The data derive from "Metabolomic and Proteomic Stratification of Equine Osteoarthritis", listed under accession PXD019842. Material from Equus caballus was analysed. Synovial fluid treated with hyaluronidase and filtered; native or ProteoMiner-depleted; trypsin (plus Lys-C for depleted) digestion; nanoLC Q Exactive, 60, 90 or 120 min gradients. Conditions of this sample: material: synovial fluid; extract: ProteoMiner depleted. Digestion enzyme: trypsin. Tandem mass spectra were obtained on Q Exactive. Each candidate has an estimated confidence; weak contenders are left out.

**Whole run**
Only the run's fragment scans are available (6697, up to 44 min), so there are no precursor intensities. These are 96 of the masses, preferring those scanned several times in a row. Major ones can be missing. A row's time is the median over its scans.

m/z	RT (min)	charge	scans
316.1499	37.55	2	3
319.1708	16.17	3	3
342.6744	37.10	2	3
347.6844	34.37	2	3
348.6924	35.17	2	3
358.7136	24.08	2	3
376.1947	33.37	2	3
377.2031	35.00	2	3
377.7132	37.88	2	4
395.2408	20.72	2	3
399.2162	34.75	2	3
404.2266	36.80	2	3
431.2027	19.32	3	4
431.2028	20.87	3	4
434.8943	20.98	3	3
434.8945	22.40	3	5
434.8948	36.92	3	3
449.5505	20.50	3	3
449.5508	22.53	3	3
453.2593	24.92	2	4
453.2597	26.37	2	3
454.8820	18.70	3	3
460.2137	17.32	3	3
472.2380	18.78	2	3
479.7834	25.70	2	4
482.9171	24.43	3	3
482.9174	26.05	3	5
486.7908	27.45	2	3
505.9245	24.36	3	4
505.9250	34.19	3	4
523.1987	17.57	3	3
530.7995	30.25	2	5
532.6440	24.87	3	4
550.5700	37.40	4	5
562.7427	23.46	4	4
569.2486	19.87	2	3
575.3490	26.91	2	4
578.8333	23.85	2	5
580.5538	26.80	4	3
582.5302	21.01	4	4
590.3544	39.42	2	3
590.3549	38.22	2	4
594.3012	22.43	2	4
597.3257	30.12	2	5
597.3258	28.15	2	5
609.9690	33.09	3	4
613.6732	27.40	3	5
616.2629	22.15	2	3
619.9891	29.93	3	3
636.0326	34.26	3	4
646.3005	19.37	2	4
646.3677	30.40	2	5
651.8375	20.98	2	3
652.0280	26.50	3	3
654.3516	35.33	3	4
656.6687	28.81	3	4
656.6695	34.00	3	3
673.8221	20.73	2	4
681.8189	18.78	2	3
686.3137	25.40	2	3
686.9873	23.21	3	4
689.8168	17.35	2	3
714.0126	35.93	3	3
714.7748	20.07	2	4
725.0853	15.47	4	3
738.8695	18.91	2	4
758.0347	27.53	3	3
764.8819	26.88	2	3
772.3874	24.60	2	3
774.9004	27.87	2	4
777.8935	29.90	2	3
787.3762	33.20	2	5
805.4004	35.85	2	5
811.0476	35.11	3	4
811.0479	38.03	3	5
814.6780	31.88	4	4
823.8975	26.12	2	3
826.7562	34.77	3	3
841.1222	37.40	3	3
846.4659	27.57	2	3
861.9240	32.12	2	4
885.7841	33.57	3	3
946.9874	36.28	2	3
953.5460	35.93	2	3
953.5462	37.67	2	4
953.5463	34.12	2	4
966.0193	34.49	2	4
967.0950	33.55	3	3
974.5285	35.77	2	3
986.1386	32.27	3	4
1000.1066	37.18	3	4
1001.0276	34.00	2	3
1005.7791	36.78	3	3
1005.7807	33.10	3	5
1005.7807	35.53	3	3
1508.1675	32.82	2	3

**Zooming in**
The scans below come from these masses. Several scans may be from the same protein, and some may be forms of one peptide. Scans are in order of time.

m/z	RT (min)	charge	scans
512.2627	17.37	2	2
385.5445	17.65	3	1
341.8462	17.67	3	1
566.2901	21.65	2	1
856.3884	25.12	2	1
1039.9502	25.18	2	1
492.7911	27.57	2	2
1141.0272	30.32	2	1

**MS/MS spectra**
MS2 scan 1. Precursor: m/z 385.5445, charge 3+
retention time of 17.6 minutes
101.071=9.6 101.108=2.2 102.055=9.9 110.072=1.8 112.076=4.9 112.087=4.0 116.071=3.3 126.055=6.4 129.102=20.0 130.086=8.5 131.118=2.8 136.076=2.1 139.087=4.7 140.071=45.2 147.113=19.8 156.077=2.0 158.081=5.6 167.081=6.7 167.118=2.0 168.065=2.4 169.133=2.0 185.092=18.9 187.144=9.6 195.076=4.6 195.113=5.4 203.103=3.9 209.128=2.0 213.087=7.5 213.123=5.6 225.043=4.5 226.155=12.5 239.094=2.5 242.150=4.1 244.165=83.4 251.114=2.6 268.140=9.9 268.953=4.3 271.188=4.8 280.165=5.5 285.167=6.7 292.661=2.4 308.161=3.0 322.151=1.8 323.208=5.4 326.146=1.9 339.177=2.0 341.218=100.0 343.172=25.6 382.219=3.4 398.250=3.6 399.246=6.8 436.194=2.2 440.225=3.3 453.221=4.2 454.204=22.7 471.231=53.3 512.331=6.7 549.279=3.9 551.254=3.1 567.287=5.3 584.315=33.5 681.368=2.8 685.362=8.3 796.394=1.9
Candidate: ETLQRADPPK - 0.90
Ions assigned: 341.22 (y3) | 244.17 (y2) | 471.23 (QRAD internal) | 343.17 (RAD internal) | 129.10 (y1-H2O) | 147.11 (y1) | 226.16 (y2-H2O) | 102.06 (a1) | 101.07 (imm(Q)) | 130.09 (y1-NH3) | 213.09 (b2-H2O) | 323.21 (y3-H2O) | 112.09 (imm(R-NH3)) | 203.10 (a2) | 398.25 (LQR internal) | 440.23 (RADP internal) | 681.37 (b6-H2O) | 101.11 (imm(K)) | 796.39 (b7-H2O)

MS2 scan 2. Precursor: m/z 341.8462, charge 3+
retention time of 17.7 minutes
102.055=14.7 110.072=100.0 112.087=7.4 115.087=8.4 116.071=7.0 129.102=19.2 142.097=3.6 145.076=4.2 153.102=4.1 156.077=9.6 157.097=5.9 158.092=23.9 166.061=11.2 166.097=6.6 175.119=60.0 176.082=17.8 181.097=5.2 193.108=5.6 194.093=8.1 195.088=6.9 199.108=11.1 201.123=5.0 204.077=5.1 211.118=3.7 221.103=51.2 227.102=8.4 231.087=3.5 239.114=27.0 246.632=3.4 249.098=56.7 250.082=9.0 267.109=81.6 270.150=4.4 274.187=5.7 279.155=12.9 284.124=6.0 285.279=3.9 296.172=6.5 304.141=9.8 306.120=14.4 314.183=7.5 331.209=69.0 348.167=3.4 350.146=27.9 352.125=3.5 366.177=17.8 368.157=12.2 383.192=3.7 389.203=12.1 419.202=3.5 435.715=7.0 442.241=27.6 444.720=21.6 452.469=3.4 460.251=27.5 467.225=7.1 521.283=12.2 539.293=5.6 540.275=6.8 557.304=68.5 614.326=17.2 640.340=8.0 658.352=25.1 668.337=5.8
Candidate: VEHTPEGVR - 0.99
Ions assigned: 110.07 (imm(H)) | 267.11 (EH internal) | 331.21 (y3) | 557.30 (y5) | 175.12 (y1) | 249.10 (EH-H2O internal) | 221.10 (HT-H2O internal) | 350.15 (EHT-H2O internal) | 442.24 (y4-H2O) | 460.25 (y4) | 239.11 (HT internal) | 658.35 (y6) | 158.09 (y1-NH3) | 129.10 (GV-CO internal) | 366.18 (b3) | 102.06 (imm(E)) | 279.16 (y5++) | 368.16 (EHT internal) | 389.20 (y7-H2O++) | 199.11 (TP internal) | 227.10 (PE internal) | 640.34 (y6-H2O) | 314.18 (y3-NH3) | 112.09 (imm(R-NH3)) | 467.23 (b4) | 540.28 (y5-NH3) | 284.12 (PEG internal) | 157.10 (GV internal) | 274.19 (y2) | 539.29 (y5-H2O) | 181.10 (TP-H2O internal) | 201.12 (a2) | 270.15 (y5-H2O++) | 211.12 (HT-CO internal) | 383.19 (PEGV internal) | 348.17 (b3-H2O)

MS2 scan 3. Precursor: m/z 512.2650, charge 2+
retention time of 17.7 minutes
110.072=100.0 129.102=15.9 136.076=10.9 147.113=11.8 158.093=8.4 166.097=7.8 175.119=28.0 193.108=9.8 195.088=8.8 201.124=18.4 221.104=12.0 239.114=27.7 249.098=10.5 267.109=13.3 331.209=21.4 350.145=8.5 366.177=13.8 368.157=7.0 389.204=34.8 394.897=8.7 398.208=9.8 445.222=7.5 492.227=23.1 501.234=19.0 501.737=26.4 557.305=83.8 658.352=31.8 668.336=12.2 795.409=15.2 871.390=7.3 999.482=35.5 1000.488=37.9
Same neutral mass as scan 2, at another charge and at about the same time. Recurring here: scan 2's b3, y1, y3, y5 and y6.
Candidate: VEHTPEGVR - 0.99
Ions assigned: 110.07 (imm(H)) | 557.31 (y5) | 389.20 (y7-H2O++) | 658.35 (y6) | 175.12 (y1) | 239.11 (HT internal) | 331.21 (y3) | 201.12 (a2) | 795.41 (y7) | 366.18 (b3) | 267.11 (EH internal) | 221.10 (HT-H2O internal) | 249.10 (EH-H2O internal) | 398.21 (y7++) | 350.15 (EHT-H2O internal) | 158.09 (y1-NH3) | 368.16 (EHT internal)

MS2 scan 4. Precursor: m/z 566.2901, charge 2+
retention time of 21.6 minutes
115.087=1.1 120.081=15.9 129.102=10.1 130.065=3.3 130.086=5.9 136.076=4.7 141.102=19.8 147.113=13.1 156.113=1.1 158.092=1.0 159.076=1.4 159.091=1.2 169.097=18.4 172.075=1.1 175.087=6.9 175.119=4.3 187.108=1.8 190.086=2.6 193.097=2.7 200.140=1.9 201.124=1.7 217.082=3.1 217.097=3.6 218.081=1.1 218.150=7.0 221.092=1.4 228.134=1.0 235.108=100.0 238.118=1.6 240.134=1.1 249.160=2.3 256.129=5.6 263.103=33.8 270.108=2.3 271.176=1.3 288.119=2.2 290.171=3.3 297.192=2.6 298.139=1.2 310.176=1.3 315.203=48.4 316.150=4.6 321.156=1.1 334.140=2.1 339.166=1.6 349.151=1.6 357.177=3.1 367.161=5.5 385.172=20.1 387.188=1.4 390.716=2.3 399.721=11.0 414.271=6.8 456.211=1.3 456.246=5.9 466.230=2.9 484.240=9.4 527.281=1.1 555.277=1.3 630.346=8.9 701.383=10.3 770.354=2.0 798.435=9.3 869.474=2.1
Candidate: DFAPASEVPAK - 0.99
Ions assigned: 235.11 (a2) | 315.20 (y3) | 263.10 (b2) | 385.17 (PASE internal) | 141.10 (AP-CO internal) | 169.10 (AP internal) | 120.08 (imm(F)) | 147.11 (y1) | 399.72 (y8++) | 701.38 (y7) | 129.10 (y1-H2O) | 484.24 (PASEV internal) | 798.44 (y8) | 630.35 (y6) | 218.15 (y2) | 414.27 (y4) | 130.09 (y1-NH3) | 256.13 (PAS internal) | 316.15 (SEV internal) | 217.08 (SE internal) | 297.19 (y3-H2O) | 270.11 (ASE-H2O internal) | 390.72 (y8-H2O++) | 288.12 (ASE internal) | 334.14 (b3) | 869.47 (y9) | 200.14 (y2-H2O) | 201.12 (y2-NH3) | 238.12 (PAS-H2O internal) | 387.19 (ASEV internal) | 159.08 (AS internal) | 298.14 (SEV-H2O internal) | 240.13 (APA internal)

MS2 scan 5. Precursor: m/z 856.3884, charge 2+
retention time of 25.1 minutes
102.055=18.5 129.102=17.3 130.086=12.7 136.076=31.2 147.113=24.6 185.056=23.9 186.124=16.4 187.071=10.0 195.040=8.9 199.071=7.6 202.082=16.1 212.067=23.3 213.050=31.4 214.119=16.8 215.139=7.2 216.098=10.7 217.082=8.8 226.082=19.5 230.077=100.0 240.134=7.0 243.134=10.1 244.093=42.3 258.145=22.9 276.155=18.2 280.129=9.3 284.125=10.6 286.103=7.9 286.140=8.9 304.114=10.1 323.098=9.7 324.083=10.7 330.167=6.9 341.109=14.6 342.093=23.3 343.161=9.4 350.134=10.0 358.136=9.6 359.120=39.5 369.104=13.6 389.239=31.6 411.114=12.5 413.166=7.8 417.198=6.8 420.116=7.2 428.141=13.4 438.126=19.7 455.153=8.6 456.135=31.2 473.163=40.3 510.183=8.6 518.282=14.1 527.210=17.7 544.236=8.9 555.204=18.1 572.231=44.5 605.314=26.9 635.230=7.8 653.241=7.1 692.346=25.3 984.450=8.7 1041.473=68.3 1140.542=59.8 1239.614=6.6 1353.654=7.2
Candidate: DNENVVGEYSSELEK - 0.99
Ions assigned: 230.08 (b2) | 1041.47 (y9) | 1140.54 (y10) | 572.23 (b5) | 244.09 (NE internal) | 473.16 (b4) | 359.12 (b3) | 389.24 (y3) | 213.05 (b2-NH3) | 456.14 (b4-NH3) | 136.08 (imm(Y)) | 605.31 (y5) | 692.35 (y6) | 147.11 (y1) | 212.07 (b2-H2O) | 342.09 (b3-NH3) | 258.15 (y2-H2O) | 226.08 (NE-H2O internal) | 102.06 (imm(E)) | 276.16 (y2) | 555.20 (b5-NH3) | 129.10 (y1-H2O) | 214.12 (NV internal) | 186.12 (NV-CO internal) | 202.08 (a2) | 341.11 (b3-H2O) | 518.28 (y4) | 130.09 (y1-NH3) | 216.10 (NE-CO internal) | 304.11 (SSE internal) | 243.13 (EL internal) | 350.13 (GEY internal) | 187.07 (GE internal) | 358.14 (NEN internal) | 343.16 (ENV internal) | 544.24 (a5) | 286.14 (VGE internal) | 217.08 (SE internal) | 984.45 (y8) | 455.15 (b4-H2O) | 286.10 (SSE-H2O internal) | 199.07 (SE-H2O internal) | 1353.65 (y12) | 215.14 (EL-CO internal) | 330.17 (SEL internal) | 417.20 (SSEL internal) | 1239.61 (y11)

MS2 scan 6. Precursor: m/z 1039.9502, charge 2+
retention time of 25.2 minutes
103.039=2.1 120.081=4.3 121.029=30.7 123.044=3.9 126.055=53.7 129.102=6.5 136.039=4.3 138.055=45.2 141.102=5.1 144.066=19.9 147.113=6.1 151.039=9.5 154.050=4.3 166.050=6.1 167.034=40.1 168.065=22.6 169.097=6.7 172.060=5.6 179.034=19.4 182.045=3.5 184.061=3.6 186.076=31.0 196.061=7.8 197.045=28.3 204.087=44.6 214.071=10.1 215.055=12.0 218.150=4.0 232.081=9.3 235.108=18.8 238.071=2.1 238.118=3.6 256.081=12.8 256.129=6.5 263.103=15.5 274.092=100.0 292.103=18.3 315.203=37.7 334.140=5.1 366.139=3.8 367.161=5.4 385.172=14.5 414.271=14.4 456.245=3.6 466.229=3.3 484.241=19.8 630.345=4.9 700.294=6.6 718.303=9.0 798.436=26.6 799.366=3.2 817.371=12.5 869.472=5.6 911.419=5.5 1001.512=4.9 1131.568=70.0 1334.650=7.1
Candidate: DFAPAS[Glycan:O-HexNAc1Hex1NeuAc2]EVPAK - 0.90
Ions assigned: 274.09 (oxonium NeuAc-H2O) | 1131.57 (Y0) | 138.06 (oxonium HexNAc fragment) | 204.09 (oxonium HexNAc) | 315.20 (y3) | 186.08 (oxonium HexNAc-H2O) | 798.44 (y8) | 168.07 (oxonium HexNAc-2H2O) | 144.07 (oxonium HexNAc fragment) | 484.24 (PASEV internal) | 235.11 (a2) | 292.10 (oxonium NeuAc) | 263.10 (b2) | 385.17 (PASE internal) | 414.27 (y4) | 817.37 (b8) | 718.30 (b7) | 1334.65 (Y1) | 169.10 (AP internal) | 700.29 (b7-H2O) | 129.10 (y1-H2O) | 256.13 (PAS internal) | 147.11 (y1) | 869.47 (y9) | 334.14 (b3) | 141.10 (AP-CO internal) | 630.35 (y6) | 120.08 (imm(F)) | 218.15 (y2) | 366.14 (oxonium HexHexNAc) | 238.12 (PAS-H2O internal) | 799.37 (b8-H2O)

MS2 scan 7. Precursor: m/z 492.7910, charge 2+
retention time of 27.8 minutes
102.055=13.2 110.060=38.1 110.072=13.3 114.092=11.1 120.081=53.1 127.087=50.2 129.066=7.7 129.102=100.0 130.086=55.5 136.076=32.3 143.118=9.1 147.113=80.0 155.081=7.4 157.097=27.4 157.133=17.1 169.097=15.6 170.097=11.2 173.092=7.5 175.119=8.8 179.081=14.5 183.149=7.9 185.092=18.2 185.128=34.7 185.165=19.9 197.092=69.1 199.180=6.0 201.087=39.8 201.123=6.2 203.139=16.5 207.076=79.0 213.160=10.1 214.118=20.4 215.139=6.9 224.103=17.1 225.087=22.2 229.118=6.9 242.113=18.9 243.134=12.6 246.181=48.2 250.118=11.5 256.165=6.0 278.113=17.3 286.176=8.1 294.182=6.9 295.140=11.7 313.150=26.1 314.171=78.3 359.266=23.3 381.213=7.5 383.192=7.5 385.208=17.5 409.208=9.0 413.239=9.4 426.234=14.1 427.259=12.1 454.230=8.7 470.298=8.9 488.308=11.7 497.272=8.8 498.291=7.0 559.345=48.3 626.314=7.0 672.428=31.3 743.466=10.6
Candidate: [Delta:H(2)C(2)]-QSALAELVK - 0.90
Ions assigned: 129.10 (y1-H2O) | 147.11 (y1) | 314.17 (LAE internal) | 130.09 (y1-NH3) | 127.09 (a1) | 559.35 (y5) | 246.18 (y2) | 672.43 (y6) | 313.15 (b3) | 359.27 (y3) | 225.09 (b2-NH3) | 214.12 (a2) | 242.11 (b2) | 385.21 (ALAE internal) | 224.10 (b2-H2O) | 426.23 (b4) | 102.06 (imm(E)) | 488.31 (y4) | 295.14 (b3-H2O) | 743.47 (y7) | 413.24 (AELV internal) | 409.21 (b4-NH3) | 470.30 (y4-H2O) | 497.27 (b5) | 155.08 (b1) | 626.31 (b6) | 256.17 (ALA internal)

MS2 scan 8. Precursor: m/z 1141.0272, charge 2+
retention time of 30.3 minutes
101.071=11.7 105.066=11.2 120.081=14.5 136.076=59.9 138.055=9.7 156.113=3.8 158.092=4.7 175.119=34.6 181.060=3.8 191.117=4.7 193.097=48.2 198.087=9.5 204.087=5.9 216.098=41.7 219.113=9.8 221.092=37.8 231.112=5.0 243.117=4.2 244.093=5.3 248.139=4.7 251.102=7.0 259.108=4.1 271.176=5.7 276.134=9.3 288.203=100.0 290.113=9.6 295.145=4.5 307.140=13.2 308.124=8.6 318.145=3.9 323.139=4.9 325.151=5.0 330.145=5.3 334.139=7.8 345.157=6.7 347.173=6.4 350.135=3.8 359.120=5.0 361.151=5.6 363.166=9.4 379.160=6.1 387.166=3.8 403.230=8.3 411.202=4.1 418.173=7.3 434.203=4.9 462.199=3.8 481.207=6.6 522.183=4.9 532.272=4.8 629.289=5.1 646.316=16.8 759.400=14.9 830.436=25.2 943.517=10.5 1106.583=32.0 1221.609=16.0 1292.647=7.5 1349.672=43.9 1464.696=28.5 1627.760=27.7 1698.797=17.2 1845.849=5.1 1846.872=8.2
Candidate: GYSQFAYDGADYIALNEDLR - 0.99
Ions assigned: 288.20 (y2) | 136.08 (imm(Y)) | 193.10 (a2) | 1349.67 (y12) | 216.10 (SQ internal) | 221.09 (b2) | 175.12 (y1) | 1106.58 (y9) | 1464.70 (y13) | 1627.76 (y14) | 830.44 (y7) | 1698.80 (y15) | 646.32 (y5) | 1221.61 (y10) | 759.40 (y6) | 120.08 (imm(F)) | 101.07 (imm(Q)) | 943.52 (y8) | 219.11 (FA internal) | 290.11 (b3-H2O) | 198.09 (SQ-H2O internal) | 363.17 (SQF internal) | 276.13 (QF internal) | 308.12 (b3) | 403.23 (y3) | 1292.65 (y11) | 418.17 (b4-H2O) | 251.10 (YS internal) | 345.16 (SQF-H2O internal) | 347.17 (QFA internal) | 379.16 (YSQ internal) | 271.18 (y2-NH3) | 361.15 (YSQ-H2O internal) | 244.09 (NE internal) | 629.29 (y5-NH3) | 1845.85 (y16) | 359.12 (NED internal) | 434.20 (SQFA internal) | 532.27 (y4) | 158.09 (y1-NH3) | 248.14 (QF-CO internal) | 191.12 (FA-CO internal) | 350.14 (AYD internal)

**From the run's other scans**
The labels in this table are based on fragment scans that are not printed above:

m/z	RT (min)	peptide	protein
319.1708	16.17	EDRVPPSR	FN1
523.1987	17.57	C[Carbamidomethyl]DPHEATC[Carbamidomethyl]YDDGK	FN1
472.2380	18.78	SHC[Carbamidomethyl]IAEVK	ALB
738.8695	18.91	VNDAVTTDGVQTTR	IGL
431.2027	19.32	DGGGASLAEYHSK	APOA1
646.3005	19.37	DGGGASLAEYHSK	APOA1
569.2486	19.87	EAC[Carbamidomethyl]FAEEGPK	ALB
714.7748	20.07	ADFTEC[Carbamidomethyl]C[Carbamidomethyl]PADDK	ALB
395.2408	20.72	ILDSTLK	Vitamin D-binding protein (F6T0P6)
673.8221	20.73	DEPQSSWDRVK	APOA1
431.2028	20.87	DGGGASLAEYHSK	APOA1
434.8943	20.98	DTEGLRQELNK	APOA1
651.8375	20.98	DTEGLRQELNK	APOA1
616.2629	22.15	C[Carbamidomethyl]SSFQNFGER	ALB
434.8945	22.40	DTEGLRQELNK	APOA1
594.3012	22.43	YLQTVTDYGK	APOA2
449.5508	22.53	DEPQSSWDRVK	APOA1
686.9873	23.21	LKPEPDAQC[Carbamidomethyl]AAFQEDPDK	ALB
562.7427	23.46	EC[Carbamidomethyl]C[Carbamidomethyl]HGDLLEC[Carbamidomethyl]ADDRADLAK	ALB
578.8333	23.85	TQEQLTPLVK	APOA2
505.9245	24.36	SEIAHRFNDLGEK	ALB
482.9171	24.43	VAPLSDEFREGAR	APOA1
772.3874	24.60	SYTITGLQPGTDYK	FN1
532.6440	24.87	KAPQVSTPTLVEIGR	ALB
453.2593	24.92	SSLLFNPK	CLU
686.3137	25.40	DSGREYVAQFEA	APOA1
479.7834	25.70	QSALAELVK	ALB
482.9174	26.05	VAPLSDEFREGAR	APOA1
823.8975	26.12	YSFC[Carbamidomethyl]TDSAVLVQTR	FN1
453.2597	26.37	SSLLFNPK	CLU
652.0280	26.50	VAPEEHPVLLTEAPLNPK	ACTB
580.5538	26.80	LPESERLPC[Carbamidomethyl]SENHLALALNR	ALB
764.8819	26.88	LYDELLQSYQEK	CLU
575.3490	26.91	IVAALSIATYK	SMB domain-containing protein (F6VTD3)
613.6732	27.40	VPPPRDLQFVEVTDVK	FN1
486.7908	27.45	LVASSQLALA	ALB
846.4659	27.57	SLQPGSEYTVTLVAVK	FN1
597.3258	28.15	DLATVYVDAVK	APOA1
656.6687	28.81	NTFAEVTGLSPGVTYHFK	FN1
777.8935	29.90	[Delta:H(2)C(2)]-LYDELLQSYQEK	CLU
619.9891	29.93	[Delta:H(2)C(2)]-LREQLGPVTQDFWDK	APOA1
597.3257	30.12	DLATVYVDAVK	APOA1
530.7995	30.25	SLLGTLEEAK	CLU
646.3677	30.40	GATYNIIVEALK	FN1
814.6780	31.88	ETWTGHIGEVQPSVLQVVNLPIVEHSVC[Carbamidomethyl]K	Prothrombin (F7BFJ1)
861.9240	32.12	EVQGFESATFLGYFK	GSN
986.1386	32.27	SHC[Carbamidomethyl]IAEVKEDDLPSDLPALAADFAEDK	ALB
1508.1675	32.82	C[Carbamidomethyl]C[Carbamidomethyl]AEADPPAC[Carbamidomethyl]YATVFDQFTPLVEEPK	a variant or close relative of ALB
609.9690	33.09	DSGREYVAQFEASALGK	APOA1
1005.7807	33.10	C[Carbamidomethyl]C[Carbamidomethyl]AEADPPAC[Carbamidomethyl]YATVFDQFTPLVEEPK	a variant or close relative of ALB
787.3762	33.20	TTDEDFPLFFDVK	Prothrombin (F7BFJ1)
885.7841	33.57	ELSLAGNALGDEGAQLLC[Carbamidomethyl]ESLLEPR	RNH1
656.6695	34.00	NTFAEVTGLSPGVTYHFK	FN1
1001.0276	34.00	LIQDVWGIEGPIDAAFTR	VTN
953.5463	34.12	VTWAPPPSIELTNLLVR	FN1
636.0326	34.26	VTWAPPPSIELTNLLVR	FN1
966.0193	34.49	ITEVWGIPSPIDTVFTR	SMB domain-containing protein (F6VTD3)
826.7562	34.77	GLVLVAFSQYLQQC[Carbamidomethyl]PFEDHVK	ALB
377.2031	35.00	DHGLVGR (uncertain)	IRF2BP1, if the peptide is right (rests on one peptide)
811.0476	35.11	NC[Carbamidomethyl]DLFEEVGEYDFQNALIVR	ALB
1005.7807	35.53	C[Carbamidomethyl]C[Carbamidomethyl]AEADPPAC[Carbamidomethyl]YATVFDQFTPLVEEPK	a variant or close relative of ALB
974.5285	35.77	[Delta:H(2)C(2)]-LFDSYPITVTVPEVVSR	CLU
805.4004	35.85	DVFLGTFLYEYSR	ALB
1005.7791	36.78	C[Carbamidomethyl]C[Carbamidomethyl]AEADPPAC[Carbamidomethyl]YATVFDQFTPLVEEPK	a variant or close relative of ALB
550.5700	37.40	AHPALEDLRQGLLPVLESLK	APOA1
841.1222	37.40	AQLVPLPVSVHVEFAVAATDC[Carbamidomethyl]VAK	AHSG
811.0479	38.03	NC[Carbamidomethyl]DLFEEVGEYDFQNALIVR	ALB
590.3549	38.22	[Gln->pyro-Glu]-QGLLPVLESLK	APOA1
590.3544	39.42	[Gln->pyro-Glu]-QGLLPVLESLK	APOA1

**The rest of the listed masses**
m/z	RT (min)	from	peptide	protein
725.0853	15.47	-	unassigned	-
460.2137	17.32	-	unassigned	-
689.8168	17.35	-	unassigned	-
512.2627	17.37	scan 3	VEHTPEGVR	PYGB
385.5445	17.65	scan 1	ETLQRADPPK	Ig-like domain-containing protein (A0A3Q2HJE2)
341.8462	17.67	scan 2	VEHTPEGVR	PYGB
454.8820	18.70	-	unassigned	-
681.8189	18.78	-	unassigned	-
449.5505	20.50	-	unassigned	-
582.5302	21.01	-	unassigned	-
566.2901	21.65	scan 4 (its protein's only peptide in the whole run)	DFAPASEVPAK	Uncharacterized protein (A0A9L0SX36) (rests on one peptide)
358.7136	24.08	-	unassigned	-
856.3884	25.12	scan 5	DNENVVGEYSSELEK	FGB
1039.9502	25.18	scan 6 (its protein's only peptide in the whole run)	DFAPAS[Glycan:O-HexNAc1Hex1NeuAc2]EVPAK	Uncharacterized protein (A0A9L0SX36) (rests on one peptide)
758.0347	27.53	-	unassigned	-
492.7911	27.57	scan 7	[Delta:H(2)C(2)]-QSALAELVK	ALB
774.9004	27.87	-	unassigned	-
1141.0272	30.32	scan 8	GYSQFAYDGADYIALNEDLR	a variant or close relative of Ig-like domain-containing protein (A0A3Q2HJE2)
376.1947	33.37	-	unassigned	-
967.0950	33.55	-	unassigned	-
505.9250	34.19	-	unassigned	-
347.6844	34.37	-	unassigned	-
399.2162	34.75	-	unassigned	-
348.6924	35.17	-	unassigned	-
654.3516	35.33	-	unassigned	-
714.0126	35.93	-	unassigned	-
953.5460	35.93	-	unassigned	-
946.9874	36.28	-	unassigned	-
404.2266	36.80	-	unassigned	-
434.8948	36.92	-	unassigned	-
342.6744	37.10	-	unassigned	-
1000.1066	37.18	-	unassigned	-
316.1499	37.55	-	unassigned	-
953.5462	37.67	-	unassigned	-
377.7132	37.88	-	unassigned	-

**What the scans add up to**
- Scans 1 and 8: 2 peptides of Ig-like domain-containing protein (A0A3Q2HJE2) or of its close relatives.